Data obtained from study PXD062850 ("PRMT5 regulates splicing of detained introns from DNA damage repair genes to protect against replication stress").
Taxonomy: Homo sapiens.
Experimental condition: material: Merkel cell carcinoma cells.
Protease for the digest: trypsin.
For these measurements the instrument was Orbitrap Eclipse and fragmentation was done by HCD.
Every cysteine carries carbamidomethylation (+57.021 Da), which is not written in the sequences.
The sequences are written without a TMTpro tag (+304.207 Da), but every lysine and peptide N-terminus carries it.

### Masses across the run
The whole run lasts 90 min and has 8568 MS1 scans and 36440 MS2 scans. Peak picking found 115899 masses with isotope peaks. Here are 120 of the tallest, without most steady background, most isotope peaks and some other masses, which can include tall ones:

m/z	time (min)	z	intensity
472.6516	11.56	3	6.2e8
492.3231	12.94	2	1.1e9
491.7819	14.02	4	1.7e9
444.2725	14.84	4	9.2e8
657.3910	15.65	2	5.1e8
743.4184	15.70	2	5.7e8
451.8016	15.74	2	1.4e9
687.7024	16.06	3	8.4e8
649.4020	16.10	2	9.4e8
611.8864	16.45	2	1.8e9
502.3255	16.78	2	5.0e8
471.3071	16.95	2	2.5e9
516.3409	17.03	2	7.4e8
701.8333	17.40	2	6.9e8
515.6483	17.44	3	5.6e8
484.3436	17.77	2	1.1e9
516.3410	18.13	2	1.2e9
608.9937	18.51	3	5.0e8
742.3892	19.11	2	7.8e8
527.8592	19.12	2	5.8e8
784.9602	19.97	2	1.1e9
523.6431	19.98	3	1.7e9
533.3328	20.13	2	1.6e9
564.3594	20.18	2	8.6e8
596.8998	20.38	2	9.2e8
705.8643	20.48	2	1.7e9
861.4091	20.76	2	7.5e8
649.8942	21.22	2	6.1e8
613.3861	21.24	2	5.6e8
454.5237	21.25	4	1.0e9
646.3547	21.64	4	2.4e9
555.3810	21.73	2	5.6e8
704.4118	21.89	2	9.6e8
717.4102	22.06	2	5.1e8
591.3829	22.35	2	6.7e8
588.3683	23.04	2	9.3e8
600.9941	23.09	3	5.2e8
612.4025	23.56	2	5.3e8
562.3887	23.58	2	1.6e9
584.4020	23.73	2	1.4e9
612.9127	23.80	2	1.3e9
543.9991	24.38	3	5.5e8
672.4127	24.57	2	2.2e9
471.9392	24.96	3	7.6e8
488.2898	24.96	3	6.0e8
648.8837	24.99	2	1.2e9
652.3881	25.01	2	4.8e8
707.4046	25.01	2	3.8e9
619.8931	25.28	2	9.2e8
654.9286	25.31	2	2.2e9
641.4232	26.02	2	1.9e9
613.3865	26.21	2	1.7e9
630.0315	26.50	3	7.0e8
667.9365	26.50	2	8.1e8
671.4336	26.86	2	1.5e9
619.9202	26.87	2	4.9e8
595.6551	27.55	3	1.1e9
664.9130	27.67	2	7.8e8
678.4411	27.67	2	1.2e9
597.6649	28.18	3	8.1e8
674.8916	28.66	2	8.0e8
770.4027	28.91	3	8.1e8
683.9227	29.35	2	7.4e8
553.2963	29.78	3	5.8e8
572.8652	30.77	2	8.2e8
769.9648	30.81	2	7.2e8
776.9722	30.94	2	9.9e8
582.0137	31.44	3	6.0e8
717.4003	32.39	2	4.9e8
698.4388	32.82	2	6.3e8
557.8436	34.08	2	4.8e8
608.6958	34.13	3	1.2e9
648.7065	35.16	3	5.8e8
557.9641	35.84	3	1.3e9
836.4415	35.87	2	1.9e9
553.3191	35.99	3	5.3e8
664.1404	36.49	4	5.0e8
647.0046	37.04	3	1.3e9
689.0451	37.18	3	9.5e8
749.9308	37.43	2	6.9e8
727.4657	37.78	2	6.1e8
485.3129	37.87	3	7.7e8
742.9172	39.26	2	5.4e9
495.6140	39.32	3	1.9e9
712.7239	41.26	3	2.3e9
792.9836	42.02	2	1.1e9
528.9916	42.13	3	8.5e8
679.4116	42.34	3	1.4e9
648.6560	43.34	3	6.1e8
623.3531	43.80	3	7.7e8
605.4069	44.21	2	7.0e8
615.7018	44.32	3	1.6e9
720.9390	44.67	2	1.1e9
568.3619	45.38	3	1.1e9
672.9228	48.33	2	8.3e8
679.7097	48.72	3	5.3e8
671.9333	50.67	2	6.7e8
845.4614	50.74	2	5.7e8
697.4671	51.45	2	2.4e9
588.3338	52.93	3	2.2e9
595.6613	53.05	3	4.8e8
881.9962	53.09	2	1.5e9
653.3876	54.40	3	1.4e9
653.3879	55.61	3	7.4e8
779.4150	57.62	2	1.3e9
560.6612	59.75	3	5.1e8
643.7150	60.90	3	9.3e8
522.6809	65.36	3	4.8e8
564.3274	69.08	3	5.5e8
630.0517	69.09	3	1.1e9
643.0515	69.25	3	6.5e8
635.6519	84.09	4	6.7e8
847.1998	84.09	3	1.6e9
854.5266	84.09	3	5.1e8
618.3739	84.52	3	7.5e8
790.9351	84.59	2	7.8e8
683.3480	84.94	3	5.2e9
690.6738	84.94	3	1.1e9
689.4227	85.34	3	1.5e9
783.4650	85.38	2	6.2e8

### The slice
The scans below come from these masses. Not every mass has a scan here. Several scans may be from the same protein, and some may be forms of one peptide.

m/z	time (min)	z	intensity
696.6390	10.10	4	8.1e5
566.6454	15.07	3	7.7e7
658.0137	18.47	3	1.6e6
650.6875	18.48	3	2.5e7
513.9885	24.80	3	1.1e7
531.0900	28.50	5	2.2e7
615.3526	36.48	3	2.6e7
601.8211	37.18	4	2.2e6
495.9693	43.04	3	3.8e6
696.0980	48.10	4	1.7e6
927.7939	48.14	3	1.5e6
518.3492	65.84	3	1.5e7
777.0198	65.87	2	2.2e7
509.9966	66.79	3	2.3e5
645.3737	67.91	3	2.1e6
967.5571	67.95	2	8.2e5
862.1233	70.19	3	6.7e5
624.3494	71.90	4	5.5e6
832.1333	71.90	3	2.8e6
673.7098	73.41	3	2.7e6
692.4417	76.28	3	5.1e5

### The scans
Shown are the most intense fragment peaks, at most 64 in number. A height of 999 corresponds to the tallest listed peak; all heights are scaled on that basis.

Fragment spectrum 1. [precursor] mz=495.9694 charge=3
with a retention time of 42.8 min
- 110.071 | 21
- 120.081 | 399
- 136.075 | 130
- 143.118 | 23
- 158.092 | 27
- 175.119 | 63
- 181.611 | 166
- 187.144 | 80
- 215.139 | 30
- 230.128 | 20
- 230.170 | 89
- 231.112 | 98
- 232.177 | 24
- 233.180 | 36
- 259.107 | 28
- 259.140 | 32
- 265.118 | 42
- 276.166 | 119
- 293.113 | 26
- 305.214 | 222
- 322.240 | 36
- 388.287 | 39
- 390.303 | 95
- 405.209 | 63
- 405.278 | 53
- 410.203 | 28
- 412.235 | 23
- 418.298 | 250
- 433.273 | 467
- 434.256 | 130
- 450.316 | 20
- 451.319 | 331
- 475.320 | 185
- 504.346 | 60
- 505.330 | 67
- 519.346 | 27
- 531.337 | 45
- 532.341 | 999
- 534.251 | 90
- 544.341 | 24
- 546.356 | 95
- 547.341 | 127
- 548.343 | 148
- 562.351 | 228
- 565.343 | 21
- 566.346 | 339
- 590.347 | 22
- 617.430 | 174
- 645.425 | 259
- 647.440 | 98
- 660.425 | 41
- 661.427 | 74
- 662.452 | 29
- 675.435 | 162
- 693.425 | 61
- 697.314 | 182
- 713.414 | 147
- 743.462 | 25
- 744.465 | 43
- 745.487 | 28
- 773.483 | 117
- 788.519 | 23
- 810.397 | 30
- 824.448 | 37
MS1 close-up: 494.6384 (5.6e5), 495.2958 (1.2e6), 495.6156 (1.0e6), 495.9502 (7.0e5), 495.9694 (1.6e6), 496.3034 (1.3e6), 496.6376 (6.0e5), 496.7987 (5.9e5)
Annotation:
451.319 → y(1) +K
566.346 → y(2) +D
713.414 → y(3) +F
418.298 → b(1) +L
475.320 → b(2) +G
532.341 → b(3) +G
645.425 → b(4) +L
773.483 → b(5) +Q
824.448 → y(4)-NH3
412.235 → y(4)-H2O++
390.303 → a(1)
504.346 → a(3)
617.430 → a(4)
745.487 → a(5)
120.081 → imm F
305.214 → whole tag
First choice: LGGLQFDK - firm, 99%
Protein: Conserved oligomeric Golgi complex subunit 4 (COG4, Q9H9E3)

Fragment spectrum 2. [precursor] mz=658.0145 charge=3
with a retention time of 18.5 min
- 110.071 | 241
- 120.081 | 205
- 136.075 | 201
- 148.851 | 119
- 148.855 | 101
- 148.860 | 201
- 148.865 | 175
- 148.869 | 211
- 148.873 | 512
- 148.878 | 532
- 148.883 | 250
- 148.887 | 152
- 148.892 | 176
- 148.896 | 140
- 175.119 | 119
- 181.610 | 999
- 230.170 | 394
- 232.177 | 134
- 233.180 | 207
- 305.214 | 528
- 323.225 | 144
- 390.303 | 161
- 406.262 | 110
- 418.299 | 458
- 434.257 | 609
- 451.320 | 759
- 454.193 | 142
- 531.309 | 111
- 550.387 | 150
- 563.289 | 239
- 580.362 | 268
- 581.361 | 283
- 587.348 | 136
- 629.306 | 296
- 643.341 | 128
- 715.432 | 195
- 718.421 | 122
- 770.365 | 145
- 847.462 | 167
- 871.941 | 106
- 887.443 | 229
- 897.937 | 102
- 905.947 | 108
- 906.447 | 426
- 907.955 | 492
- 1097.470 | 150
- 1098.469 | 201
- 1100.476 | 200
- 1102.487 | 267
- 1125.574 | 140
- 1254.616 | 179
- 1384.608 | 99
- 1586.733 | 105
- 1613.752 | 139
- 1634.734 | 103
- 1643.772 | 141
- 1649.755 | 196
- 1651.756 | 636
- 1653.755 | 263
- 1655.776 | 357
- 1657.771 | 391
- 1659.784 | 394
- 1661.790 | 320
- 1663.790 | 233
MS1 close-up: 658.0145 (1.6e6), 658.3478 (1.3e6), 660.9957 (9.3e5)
Annotation:
451.320 → y(1) +K
715.432 → y(3) +TY
1125.574 → y(7)
563.289 → y(7)++
1254.616 → y(8) +E
418.299 → b(1) +L
581.361 → b(2) +Y
718.421 → b(3) +H
847.462 → b(4) +E
629.306 → b(8)++
390.303 → a(1)
110.071 → imm H
136.075 → imm Y
305.214 → whole tag
First choice: LYHEATTDTYK with a sodium ion in place of a proton (+21.982 Da); the site is not settled - good, 90%
Protein: Transmembrane protein 70, mitochondrial (TMEM70, Q9BUB7)

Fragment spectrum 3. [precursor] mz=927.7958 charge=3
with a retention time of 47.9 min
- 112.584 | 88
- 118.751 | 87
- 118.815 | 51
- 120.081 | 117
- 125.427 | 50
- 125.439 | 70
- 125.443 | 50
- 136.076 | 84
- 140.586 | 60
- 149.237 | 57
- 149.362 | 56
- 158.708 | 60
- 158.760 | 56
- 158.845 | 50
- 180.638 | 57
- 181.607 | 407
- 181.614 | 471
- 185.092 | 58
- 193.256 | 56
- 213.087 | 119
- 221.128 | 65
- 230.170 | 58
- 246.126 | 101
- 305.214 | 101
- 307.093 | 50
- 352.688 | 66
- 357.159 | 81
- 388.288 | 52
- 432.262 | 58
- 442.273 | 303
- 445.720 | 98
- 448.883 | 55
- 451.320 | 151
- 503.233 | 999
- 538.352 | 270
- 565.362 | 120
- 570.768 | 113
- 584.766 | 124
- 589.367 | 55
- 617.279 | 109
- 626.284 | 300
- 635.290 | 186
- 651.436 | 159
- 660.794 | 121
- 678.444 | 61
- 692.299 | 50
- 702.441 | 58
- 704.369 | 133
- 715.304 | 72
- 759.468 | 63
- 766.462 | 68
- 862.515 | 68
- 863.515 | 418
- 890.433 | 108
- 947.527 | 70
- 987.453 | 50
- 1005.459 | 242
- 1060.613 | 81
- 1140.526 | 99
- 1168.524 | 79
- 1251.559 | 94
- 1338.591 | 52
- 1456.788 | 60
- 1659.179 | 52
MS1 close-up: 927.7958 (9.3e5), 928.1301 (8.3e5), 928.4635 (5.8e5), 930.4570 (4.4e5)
Annotation:
451.320 → y(1) +K
538.352 → y(2) +S
651.436 → y(3) +L
766.462 → y(4) +D
863.515 → y(5) +P
432.262 → y(5)++
442.273 → b(1) +H
704.369 → b(3) +FD
352.688 → b(3)++
890.433 → b(5) +GE
445.720 → b(5)++
1005.459 → b(6) +D
503.233 → b(6)++
1168.524 → b(7) +Y
584.766 → b(7)++
635.290 → b(8)++ +T
715.304 → b(9)++ +C
987.453 → b(6)-H2O
1251.559 → b(8)-H2O
626.284 → b(8)-H2O++
1140.526 → a(7)
185.092 → internal PD-CO
213.087 → internal PD
120.081 → imm F
136.076 → imm Y
305.214 → whole tag
First choice: HFDGEDYTCITFQPDLSK - firm, 99%
Protein: DNA topoisomerase 2-beta (TOP2B, Q02880)

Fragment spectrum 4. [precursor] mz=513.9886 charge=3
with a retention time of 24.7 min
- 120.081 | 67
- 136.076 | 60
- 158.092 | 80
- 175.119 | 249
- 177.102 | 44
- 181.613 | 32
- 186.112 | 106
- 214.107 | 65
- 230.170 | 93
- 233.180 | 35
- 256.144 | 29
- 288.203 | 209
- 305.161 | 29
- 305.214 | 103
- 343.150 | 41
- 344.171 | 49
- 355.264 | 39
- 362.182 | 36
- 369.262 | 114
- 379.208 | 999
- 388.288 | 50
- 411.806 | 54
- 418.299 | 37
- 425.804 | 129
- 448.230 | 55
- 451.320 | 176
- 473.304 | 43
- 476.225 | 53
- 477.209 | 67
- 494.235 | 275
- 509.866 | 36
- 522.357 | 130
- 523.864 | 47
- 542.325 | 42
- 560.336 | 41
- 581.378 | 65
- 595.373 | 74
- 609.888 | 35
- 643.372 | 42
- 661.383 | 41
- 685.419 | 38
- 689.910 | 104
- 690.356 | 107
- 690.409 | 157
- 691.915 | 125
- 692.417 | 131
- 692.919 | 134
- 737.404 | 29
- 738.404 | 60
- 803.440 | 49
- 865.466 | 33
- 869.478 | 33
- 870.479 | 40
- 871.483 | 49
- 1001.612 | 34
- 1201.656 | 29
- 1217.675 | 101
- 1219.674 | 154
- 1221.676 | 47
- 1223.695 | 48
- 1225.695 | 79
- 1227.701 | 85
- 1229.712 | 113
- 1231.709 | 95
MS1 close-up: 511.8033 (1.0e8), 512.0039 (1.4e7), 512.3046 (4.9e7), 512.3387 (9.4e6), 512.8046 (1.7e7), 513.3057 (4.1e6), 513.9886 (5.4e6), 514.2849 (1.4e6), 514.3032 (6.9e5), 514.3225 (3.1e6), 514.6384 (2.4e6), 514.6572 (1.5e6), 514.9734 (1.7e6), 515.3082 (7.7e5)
Annotation:
175.119 → y(1) +R
379.208 → y(3) +GF
494.235 → y(4) +N[+0.9840]
690.356 → y(6) +PV
803.440 → y(7) +L
369.262 → b(1)++ +K
425.804 → b(2)++ +L
523.864 → b(4)++ +PV
581.378 → b(5)++ +N[+0.9840]
609.888 → b(6)++ +G
158.092 → y(1)-NH3
305.161 → y(2)-NH3
362.182 → y(3)-NH3
476.225 → y(4)-H2O
477.209 → y(4)-NH3
120.081 → imm F
305.214 → whole tag
First choice: KLPVN[+0.9840]GFR - firm, 99%
Protein: DNA topoisomerase 2-beta (TOP2B, Q02880)

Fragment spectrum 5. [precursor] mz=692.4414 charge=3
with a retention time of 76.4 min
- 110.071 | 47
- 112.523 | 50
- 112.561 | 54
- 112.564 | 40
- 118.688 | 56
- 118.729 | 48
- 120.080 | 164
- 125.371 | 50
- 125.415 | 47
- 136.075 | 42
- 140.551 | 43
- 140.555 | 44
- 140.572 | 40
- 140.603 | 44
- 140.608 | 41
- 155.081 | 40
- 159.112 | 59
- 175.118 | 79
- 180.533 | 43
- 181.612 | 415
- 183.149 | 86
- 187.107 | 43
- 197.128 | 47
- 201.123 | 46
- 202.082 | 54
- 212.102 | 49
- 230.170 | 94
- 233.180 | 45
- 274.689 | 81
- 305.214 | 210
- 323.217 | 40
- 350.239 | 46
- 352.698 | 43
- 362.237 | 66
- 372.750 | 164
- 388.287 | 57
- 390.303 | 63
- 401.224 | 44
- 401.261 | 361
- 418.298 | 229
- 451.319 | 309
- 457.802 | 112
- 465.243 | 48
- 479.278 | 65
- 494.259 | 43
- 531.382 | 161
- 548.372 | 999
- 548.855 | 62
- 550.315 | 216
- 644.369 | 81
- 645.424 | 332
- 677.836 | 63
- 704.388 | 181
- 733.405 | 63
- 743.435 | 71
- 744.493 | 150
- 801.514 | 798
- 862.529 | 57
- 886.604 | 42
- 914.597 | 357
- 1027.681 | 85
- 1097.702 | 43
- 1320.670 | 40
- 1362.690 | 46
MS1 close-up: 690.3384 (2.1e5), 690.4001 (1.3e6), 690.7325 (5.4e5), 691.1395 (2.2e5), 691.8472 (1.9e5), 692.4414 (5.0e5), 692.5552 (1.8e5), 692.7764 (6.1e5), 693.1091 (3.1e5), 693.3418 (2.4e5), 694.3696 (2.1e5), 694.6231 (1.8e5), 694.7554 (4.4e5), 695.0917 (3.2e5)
Annotation:
451.319 → y(1) +K
548.372 → y(2) +P
274.689 → y(2)++
862.529 → y(5) +SNL
418.298 → b(1) +L
531.382 → b(2) +I
645.424 → b(3) +N
744.493 → b(4) +V
801.514 → b(5) +G
914.597 → b(6) +L
1027.681 → b(7) +I
390.303 → a(1)
886.604 → a(6)
159.112 → internal SV-CO
187.107 → internal SV
201.123 → internal IS
202.082 → internal SN
305.214 → whole tag
First choice: LINVGLISVSNLPK - firm, 99%
Protein: Acidic leucine-rich nuclear phosphoprotein 32 family member B (ANP32B, Q92688)

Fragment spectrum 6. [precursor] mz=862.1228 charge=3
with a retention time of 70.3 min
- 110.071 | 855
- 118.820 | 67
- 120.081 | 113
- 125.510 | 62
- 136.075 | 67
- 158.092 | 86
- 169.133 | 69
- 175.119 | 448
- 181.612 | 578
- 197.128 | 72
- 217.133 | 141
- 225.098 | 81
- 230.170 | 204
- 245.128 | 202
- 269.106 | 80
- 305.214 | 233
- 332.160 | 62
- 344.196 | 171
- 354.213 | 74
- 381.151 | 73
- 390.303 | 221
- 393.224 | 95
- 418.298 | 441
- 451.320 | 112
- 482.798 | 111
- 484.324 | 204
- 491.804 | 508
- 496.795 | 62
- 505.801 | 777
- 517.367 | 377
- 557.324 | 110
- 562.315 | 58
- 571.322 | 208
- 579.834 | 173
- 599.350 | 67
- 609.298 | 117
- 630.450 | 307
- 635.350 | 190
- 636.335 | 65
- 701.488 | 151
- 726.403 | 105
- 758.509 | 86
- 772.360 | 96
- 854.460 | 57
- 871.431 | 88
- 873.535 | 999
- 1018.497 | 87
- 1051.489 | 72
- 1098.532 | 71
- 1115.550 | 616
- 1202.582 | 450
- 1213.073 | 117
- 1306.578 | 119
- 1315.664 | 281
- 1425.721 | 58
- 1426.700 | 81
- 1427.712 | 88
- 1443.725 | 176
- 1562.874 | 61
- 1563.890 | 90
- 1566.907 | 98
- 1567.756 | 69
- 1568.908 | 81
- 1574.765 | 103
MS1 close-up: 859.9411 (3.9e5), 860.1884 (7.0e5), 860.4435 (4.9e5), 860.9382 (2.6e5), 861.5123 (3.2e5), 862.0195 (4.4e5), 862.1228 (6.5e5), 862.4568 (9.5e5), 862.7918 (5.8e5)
Annotation:
175.119 → y(1) +R
393.224 → y(3) +FA
609.298 → y(5) +SE
772.360 → y(6) +Y
871.431 → y(7) +V
1018.497 → y(8) +F
1115.550 → y(9) +P
1202.582 → y(10) +S
1315.664 → y(11) +L
1443.725 → y(12) +Q
1574.765 → y(13) +M
418.298 → b(1) +I
517.367 → b(2) +V
630.450 → b(3) +L
701.488 → b(4) +A
758.509 → b(5) +G
873.535 → b(6) +D
505.801 → b(7)++ +H
571.322 → b(8)++ +M
635.350 → b(9)++ +Q
158.092 → y(1)-NH3
1098.532 → y(9)-NH3
1425.721 → y(12)-H2O
1426.700 → y(12)-NH3
496.795 → b(7)-H2O++
562.315 → b(8)-H2O++
726.403 → b(11)-H2O++
390.303 → a(1)
217.133 → internal PF-CO
245.128 → internal PF
269.106 → internal HM
332.160 → internal SPF
344.196 → internal PFV
381.151 → internal AGDH
110.071 → imm H
120.081 → imm F
136.075 → imm Y
305.214 → whole tag
1427.712 → y(12)-NH3 13C
First choice: IVLAGDHMQLSPFVYSEFAR - firm, 99%
Protein: Probable helicase with zinc finger domain (HELZ, P42694)

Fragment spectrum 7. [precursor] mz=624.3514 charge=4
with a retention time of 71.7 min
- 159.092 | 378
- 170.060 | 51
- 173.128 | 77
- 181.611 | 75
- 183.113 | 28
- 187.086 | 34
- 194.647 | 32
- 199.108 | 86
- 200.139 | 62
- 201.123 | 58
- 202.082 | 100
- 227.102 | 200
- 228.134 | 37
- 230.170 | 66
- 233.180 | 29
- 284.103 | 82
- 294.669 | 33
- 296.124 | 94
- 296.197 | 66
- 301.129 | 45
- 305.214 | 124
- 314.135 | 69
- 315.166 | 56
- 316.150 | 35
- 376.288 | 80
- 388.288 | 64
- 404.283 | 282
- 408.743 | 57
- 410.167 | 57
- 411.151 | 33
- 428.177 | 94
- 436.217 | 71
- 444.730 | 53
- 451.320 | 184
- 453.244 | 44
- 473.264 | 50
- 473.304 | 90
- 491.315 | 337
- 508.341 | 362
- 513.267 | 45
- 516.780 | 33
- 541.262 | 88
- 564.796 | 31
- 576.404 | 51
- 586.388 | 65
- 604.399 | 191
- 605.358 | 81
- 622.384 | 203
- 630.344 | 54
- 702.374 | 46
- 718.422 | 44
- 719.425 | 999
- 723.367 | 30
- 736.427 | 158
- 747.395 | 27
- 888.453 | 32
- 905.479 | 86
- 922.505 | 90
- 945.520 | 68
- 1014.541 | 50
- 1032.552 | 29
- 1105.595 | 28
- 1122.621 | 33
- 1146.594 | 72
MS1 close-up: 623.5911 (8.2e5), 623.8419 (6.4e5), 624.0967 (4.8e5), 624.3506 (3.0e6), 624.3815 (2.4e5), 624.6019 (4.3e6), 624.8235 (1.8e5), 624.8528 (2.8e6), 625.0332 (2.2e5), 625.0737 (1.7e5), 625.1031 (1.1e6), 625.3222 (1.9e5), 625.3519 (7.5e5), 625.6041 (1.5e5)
Annotation:
451.320 → y(1) +K
508.341 → y(2) +G
622.384 → y(3) +N
736.427 → y(4) +N
922.505 → y(5) +W
1122.621 → y(7) +SI
404.283 → b(1) +V
491.315 → b(2) +S
604.399 → b(3) +I
719.425 → b(4) +D
945.520 → b(6) +PE
1032.552 → b(7) +S
1146.594 → b(8) +N
605.358 → y(3)-NH3
905.479 → y(5)-NH3
453.244 → y(5)-NH3++
1105.595 → y(7)-NH3
473.304 → b(2)-H2O
586.388 → b(3)-H2O
1014.541 → b(7)-H2O
376.288 → a(1)
576.404 → a(3)
173.128 → internal SI-CO
183.113 → internal SI-H2O
199.108 → internal PE-CO
200.139 → internal NI-CO
201.123 → internal SI
202.082 → internal SN
227.102 → internal PE
228.134 → internal NI
296.124 → internal PES-H2O
301.129 → internal WN
314.135 → internal PES
315.166 → internal SNI
316.150 → internal SID
428.177 → internal PESN
541.262 → internal PESNI
159.092 → imm W
305.214 → whole tag
First choice: VSIDPESNIISIWNNGK - firm, 99%
Protein: DNA topoisomerase 2-beta (TOP2B, Q02880)

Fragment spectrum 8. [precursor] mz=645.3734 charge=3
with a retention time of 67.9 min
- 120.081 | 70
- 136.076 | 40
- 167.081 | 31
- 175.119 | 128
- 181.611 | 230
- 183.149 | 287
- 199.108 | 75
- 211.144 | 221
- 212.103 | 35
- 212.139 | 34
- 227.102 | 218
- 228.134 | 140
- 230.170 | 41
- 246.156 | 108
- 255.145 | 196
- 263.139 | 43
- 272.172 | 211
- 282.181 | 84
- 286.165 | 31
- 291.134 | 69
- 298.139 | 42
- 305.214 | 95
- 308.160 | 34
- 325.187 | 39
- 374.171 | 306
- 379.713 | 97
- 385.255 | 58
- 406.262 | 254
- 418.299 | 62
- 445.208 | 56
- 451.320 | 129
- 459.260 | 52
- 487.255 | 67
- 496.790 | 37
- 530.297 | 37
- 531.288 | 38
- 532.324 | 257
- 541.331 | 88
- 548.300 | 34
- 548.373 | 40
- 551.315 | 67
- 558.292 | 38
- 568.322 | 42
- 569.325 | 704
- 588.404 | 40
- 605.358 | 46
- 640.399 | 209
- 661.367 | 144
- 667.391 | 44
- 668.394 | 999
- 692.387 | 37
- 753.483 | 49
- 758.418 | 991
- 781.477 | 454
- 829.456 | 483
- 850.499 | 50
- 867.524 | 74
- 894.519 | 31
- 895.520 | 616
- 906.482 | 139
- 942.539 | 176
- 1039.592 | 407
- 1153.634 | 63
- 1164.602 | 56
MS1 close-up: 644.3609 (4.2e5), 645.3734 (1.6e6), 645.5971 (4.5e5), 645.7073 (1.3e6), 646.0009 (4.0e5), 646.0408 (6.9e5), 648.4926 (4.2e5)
Annotation:
175.119 → y(1) +R
272.172 → y(2) +P
385.255 → y(3) +I
532.324 → y(4) +F
661.367 → y(5) +E
758.418 → y(6) +P
379.713 → y(6)++
829.456 → y(7) +A
942.539 → y(8) +L
1039.592 → y(9) +P
1153.634 → y(10) +N
406.262 → b(1) +T
569.325 → b(2) +Y
668.394 → b(3) +V
781.477 → b(4) +L
895.520 → b(5) +N
255.145 → y(2)-NH3
568.322 → y(10)-H2O++
551.315 → b(2)-H2O
541.331 → a(2)
640.399 → a(3)
753.483 → a(4)
867.524 → a(5)
183.149 → internal PL-CO
199.108 → internal PE-CO
211.144 → internal PL
212.103 → internal NP
227.102 → internal PE
228.134 → internal LN
263.139 → internal YV
282.181 → internal PLA
298.139 → internal APE
325.187 → internal LNP
374.171 → internal PEF
445.208 → internal APEF
487.255 → internal PEFI
120.081 → imm F
136.076 → imm Y
305.214 → whole tag
First choice: TYVLNPLAPEFIPR - firm, 99%
Protein: Probable helicase with zinc finger domain (HELZ, P42694)

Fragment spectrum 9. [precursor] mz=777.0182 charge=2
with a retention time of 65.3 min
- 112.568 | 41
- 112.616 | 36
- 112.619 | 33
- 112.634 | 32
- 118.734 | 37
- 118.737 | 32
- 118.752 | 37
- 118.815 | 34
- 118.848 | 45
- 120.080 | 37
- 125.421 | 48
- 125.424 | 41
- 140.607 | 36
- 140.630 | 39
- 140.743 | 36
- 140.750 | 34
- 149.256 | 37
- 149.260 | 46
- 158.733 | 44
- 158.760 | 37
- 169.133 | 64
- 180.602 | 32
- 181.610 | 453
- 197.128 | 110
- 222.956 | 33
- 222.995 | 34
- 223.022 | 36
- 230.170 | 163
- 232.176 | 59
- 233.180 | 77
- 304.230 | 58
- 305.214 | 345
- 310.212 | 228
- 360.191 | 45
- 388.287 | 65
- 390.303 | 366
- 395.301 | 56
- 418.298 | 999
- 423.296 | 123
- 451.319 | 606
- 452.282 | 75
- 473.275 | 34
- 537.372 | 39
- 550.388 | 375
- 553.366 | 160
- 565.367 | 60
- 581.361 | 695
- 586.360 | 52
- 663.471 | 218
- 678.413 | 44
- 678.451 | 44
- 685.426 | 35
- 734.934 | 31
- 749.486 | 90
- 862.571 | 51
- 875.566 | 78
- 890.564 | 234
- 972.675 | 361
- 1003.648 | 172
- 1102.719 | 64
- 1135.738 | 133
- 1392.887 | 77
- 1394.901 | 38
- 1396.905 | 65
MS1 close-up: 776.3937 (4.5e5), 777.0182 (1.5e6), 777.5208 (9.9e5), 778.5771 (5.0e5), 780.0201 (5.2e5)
Annotation:
451.319 → y(1) +K
550.388 → y(2) +V
663.471 → y(3) +L
972.675 → y(6) +PVL
1135.738 → y(7) +Y
418.298 → b(1) +L
581.361 → b(2) +Y
678.413 → b(3) +P
890.564 → b(5) +VL
1003.648 → b(6) +L
1102.719 → b(7) +V
390.303 → a(1)
553.366 → a(2)
862.571 → a(5)
169.133 → internal PV-CO
197.128 → internal PV
310.212 → internal PVL
360.191 → internal YPV
423.296 → internal PVLL
473.275 → internal YPVL
305.214 → whole tag
First choice: LYPVLLVK - firm, 99%
Protein: Large ribosomal subunit protein mL55 (MRPL55, Q7Z7F7)

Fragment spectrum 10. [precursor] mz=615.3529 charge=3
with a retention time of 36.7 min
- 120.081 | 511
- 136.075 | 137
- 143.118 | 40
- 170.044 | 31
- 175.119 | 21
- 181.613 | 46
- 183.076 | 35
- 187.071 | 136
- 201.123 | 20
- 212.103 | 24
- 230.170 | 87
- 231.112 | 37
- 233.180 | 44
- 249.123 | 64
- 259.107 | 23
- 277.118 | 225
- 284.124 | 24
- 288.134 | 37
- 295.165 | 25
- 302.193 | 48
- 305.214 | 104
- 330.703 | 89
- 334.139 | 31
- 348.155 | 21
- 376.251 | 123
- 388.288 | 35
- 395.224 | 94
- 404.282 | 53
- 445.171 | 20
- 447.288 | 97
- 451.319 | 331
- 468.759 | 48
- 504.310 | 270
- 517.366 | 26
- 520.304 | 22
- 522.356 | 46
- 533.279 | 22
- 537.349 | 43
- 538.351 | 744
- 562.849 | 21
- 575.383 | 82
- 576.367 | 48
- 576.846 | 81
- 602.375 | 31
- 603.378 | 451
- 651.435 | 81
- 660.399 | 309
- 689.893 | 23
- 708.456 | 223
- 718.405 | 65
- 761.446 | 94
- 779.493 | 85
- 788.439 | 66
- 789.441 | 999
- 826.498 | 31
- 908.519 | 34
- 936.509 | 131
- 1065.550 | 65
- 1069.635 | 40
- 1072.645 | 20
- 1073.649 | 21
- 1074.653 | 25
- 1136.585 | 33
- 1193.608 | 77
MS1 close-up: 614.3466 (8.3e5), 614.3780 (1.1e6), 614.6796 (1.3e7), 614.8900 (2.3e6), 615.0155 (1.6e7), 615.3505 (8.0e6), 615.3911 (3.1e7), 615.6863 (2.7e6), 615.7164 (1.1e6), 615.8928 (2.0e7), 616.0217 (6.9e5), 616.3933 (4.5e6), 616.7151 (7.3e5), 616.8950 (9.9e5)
Annotation:
451.319 → y(1) +K
538.351 → y(2) +S
651.435 → y(3) +I
708.456 → y(4) +G
779.493 → y(5) +A
376.251 → b(1) +A
447.288 → b(2) +A
504.310 → b(3) +G
603.378 → b(4) +V
660.399 → b(5) +G
789.441 → b(6) +E
936.509 → b(7) +F
1065.550 → b(8) +E
1136.585 → b(9) +A
1193.608 → b(10) +G
575.383 → a(4)
761.446 → a(6)
908.519 → a(7)
187.071 → internal GE
201.123 → internal IS
249.123 → internal EF-CO
259.107 → internal EF-H2O
277.118 → internal EF
334.139 → internal GEF
348.155 → internal FEA
120.081 → imm F
305.214 → whole tag
First choice: AAGVGEFEAGISK - firm, 99%
Protein: Elongation factor 1-alpha 1 (EEF1A1, P68104) (or a close relative)

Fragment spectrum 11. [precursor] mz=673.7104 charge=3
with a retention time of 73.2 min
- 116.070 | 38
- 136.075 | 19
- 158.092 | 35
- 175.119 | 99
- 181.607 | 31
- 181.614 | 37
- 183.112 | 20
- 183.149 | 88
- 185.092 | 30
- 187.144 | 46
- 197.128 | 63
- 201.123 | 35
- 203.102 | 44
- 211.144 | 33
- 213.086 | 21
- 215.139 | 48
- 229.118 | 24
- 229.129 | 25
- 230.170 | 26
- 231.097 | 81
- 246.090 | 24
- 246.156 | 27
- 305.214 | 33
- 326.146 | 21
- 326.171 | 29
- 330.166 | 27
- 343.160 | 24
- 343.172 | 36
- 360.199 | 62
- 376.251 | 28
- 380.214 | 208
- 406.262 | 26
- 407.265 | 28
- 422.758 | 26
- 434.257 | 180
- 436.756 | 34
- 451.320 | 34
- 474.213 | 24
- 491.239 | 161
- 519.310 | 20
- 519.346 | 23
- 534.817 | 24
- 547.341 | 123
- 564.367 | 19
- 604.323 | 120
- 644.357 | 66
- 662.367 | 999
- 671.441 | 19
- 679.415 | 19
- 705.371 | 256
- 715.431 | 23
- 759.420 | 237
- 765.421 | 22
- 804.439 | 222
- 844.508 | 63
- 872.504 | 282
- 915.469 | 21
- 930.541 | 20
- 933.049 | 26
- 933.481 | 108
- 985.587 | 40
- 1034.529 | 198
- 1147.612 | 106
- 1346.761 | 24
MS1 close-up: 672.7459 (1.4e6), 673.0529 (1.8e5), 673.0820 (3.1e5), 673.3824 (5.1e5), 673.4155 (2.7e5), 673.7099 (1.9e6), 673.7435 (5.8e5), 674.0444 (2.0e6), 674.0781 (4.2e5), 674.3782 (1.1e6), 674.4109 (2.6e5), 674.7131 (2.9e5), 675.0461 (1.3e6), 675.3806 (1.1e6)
Annotation:
175.119 → y(1) +R
246.156 → y(2) +A
360.199 → y(3) +N
491.239 → y(4) +M
604.323 → y(5) +L
705.371 → y(6) +T
804.439 → y(7) +V
933.481 → y(8) +E
1034.529 → y(9) +T
1147.612 → y(10) +L
434.257 → b(1) +E
547.341 → b(2) +L
662.367 → b(3) +D
759.420 → b(4) +P
872.504 → b(5) +I
985.587 → b(6) +L
158.092 → y(1)-NH3
229.129 → y(2)-NH3
343.172 → y(3)-NH3
474.213 → y(4)-NH3
915.469 → y(8)-H2O
644.357 → b(3)-H2O
406.262 → a(1)
519.346 → a(2)
844.508 → a(5)
183.112 → internal VT-H2O
183.149 → internal PI-CO
185.092 → internal DP-CO
187.144 → internal LT-CO
197.128 → internal LT-H2O
201.123 → internal VT
203.102 → internal TE-CO
211.144 → internal PI
213.086 → internal DP
215.139 → internal LT
229.118 → internal LD
231.097 → internal TE
246.090 → internal MN
326.171 → internal LDP
330.166 → internal TEV
305.214 → whole tag
First choice: ELDPILTEVTLMNAR - firm, 99%
Protein: Conserved oligomeric Golgi complex subunit 4 (COG4, Q9H9E3)

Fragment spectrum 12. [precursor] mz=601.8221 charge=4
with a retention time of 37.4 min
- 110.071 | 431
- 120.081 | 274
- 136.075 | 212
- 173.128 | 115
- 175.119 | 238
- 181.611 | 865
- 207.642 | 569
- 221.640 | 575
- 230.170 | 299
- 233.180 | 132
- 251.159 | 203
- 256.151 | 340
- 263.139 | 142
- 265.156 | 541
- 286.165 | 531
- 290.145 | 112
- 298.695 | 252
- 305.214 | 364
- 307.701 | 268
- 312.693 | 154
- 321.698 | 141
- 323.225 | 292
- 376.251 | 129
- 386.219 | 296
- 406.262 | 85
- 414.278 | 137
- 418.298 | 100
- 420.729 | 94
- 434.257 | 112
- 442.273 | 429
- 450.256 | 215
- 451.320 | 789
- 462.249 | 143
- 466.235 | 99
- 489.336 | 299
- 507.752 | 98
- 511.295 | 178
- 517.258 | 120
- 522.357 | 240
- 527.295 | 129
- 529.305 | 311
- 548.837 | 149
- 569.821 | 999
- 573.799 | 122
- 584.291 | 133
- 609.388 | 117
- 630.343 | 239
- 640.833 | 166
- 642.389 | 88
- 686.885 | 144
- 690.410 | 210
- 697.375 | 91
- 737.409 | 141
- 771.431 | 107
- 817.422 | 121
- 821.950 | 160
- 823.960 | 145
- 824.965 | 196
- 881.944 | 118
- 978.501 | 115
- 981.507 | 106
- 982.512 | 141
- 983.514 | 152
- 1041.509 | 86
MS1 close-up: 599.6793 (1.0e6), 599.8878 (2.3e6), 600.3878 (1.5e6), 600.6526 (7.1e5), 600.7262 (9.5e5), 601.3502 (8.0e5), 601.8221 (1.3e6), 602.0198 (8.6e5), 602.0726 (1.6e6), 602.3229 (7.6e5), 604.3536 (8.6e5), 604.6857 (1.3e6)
Annotation:
451.320 → y(1) +K
522.357 → y(2) +A
609.388 → y(3) +S
517.258 → y(7)++
573.799 → y(8)++ +L
630.343 → y(9)++ +I
686.885 → y(10)++ +L
737.409 → y(11)++ +T
817.422 → y(12)++ +C
881.944 → y(13)++ +E
442.273 → b(1) +H
221.640 → b(1)++
529.305 → b(2) +S
265.156 → b(2)++
642.389 → b(3) +L
321.698 → b(3)++
771.431 → b(4) +E
386.219 → b(4)++
466.235 → b(5)++ +C
511.295 → b(2)-H2O
256.151 → b(2)-H2O++
312.693 → b(3)-H2O++
507.752 → b(6)-H2O++
414.278 → a(1)
110.071 → imm H
305.214 → whole tag
First choice: HSLECTLILTEGDSAK with a sodium ion in place of a proton (+21.982 Da) (unlocalised) - good, 90%
Protein: DNA topoisomerase 2-beta (TOP2B, Q02880)

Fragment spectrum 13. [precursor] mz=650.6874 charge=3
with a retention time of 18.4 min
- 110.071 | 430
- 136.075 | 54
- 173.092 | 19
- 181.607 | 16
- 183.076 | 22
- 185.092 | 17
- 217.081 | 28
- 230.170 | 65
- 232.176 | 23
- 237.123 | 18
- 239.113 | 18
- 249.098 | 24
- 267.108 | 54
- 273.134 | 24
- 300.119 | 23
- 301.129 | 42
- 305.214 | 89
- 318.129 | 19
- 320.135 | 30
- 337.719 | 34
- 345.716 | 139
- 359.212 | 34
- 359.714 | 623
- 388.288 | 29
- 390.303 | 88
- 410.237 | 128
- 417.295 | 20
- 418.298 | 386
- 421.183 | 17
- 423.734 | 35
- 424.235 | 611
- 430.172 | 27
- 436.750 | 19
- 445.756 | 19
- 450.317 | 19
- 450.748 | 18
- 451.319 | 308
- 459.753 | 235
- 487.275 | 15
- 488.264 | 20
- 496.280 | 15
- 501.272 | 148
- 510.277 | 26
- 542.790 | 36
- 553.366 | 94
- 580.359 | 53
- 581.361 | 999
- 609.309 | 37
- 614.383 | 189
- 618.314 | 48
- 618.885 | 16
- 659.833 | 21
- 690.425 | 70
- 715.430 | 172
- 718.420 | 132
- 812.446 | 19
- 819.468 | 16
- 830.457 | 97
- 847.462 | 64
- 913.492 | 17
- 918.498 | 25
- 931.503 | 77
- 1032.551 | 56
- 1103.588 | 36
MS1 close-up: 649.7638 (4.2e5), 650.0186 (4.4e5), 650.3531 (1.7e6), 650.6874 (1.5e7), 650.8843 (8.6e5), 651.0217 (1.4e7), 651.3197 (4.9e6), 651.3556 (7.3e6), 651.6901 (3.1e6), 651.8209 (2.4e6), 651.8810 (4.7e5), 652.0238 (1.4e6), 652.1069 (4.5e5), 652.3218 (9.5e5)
Relative to scan 2, the neutral mass is about 21.98 Da lighter. Shared peaks include scan 2's b(1), b(2), b(3), b(4), y(1) and y(3). Shifted by that mass, divided by the ion's charge: that scan's b(8)++ to 618.314, y(7) to 1103.588.
Annotation:
451.319 → y(1) +K
614.383 → y(2) +Y
715.430 → y(3) +T
830.457 → y(4) +D
931.503 → y(5) +T
1032.551 → y(6) +T
1103.588 → y(7) +A
418.298 → b(1) +L
581.361 → b(2) +Y
718.420 → b(3) +H
359.714 → b(3)++
847.462 → b(4) +E
424.235 → b(4)++
918.498 → b(5) +A
459.753 → b(5)++
510.277 → b(6)++ +T
618.314 → b(8)++ +TD
812.446 → y(4)-H2O
913.492 → y(5)-H2O
450.748 → b(5)-H2O++
501.272 → b(6)-H2O++
609.309 → b(8)-H2O++
659.833 → b(9)-H2O++
390.303 → a(1)
553.366 → a(2)
690.425 → a(3)
819.468 → a(4)
173.092 → internal AT
217.081 → internal TD
239.113 → internal HE-CO
249.098 → internal HE-H2O
267.108 → internal HE
273.134 → internal YH-CO
300.119 → internal TTD-H2O
301.129 → internal YH
318.129 → internal TTD
430.172 → internal YHE
110.071 → imm H
136.075 → imm Y
305.214 → whole tag
First choice: LYHEATTDTYK - firm, 99%
Protein: Transmembrane protein 70, mitochondrial (TMEM70, Q9BUB7)

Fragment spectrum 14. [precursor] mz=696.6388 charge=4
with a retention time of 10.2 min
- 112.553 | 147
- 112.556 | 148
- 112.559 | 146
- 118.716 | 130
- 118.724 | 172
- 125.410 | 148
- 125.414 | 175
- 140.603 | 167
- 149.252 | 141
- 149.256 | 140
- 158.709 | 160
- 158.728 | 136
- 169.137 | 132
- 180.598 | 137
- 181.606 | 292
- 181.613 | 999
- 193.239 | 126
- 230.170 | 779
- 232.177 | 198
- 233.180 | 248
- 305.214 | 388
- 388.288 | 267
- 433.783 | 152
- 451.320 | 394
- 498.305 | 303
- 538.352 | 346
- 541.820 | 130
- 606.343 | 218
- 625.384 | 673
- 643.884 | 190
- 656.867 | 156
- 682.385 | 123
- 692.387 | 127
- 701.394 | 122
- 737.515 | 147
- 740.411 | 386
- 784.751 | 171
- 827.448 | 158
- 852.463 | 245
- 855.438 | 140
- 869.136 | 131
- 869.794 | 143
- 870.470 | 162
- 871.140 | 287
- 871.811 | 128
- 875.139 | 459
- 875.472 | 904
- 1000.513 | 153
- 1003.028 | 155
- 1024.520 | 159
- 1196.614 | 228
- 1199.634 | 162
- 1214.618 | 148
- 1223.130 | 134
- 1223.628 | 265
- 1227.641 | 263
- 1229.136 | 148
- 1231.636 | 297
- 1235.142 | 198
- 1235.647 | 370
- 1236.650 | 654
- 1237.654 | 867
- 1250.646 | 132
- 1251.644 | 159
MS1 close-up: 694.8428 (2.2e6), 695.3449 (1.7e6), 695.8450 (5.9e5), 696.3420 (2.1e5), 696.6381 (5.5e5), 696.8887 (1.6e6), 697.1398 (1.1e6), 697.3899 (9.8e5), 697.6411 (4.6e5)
Annotation:
451.320 → y(1) +K
538.352 → y(2) +S
625.384 → y(3) +S
740.411 → y(4) +D
643.884 → y(6)++ +KN
737.515 → b(1) +K
433.783 → b(2)++ +E
498.305 → b(3)++ +E
541.820 → b(4)++ +S
606.343 → b(5)++ +E
656.867 → b(6)++ +T
692.387 → b(7)++ +A
305.214 → whole tag
First choice: KEESETANKNDSSK - good, 90%
Protein: DNA topoisomerase 2-beta (TOP2B, Q02880)

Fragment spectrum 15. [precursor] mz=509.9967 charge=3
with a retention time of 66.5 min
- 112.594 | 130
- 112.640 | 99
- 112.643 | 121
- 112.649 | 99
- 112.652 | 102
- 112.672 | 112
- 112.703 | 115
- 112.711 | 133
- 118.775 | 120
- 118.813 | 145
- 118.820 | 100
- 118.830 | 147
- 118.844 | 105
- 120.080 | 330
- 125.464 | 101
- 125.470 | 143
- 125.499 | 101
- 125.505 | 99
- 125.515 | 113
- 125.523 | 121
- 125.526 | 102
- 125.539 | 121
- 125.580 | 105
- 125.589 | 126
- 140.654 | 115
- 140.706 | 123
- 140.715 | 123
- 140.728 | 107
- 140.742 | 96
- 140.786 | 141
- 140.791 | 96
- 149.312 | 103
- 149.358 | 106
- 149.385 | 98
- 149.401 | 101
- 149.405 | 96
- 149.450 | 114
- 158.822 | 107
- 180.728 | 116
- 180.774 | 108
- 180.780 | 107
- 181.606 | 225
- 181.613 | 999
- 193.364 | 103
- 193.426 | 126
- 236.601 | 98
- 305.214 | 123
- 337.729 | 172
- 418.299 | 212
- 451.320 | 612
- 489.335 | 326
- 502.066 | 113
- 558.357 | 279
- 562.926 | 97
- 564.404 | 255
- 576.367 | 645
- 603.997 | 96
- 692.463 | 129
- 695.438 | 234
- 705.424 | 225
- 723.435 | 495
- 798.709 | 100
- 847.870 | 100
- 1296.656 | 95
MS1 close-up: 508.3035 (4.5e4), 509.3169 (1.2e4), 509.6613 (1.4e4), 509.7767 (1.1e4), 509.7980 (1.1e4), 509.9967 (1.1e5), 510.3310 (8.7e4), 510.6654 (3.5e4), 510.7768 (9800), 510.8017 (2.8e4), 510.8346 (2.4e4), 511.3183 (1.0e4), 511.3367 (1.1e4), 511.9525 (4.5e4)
Annotation:
451.320 → y(1) +K
564.404 → y(2) +L
692.463 → y(3) +Q
418.299 → b(1) +I
489.335 → b(2) +A
576.367 → b(3) +S
723.435 → b(4) +F
558.357 → b(3)-H2O
705.424 → b(4)-H2O
695.438 → a(4)
120.080 → imm F
305.214 → whole tag
First choice: IASFLQLK - firm, 99%
Protein: Probable helicase with zinc finger domain (HELZ, P42694)

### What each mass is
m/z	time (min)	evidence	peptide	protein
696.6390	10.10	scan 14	KEESETANKNDSSK	TOP2B
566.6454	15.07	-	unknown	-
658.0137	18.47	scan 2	LYHEATTDTYK and a sodium ion in place of a proton (+21.982 Da), position not fixed by the fragments	TMEM70
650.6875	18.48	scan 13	LYHEATTDTYK	TMEM70
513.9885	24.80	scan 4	KLPVN[+0.9840]GFR	TOP2B
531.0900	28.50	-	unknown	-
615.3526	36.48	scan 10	AAGVGEFEAGISK	EEF1A1 (or a close relative)
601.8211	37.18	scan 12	HSLECTLILTEGDSAK and a sodium ion in place of a proton (+21.982 Da), position not fixed by the fragments	TOP2B
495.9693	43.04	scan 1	LGGLQFDK	COG4
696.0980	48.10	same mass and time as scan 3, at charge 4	HFDGEDYTCITFQPDLSK	TOP2B
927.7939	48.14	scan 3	HFDGEDYTCITFQPDLSK	TOP2B
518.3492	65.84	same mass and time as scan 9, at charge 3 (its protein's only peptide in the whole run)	LYPVLLVK	MRPL55 (rests on one peptide)
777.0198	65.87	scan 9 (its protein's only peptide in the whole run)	LYPVLLVK	MRPL55 (rests on one peptide)
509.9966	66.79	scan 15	IASFLQLK	HELZ
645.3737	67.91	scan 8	TYVLNPLAPEFIPR	HELZ
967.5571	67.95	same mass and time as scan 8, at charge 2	TYVLNPLAPEFIPR	HELZ
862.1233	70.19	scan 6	IVLAGDHMQLSPFVYSEFAR	HELZ
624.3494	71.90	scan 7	VSIDPESNIISIWNNGK	TOP2B
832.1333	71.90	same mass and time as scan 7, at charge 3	VSIDPESNIISIWNNGK	TOP2B
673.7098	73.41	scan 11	ELDPILTEVTLMNAR	COG4
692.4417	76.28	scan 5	LINVGLISVSNLPK	ANP32B

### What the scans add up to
- Scans 1 and 11: 2 peptides of Conserved oligomeric Golgi complex subunit 4 (COG4, Q9H9E3). These scans cover residues 351-365 and 699-706 of its 785 residues.
- Scans 3, 4, 7, 12 and 14: 5 peptides of DNA topoisomerase 2-beta (TOP2B, Q02880). These scans cover residues 34-47, 128-144, 229-246, 282-289 and 472-487 of its 1626 residues.
- Scans 6, 8 and 15: 3 peptides of Probable helicase with zinc finger domain (HELZ, P42694). These scans cover residues 64-71, 817-836 and 1097-1110 of its 1942 residues.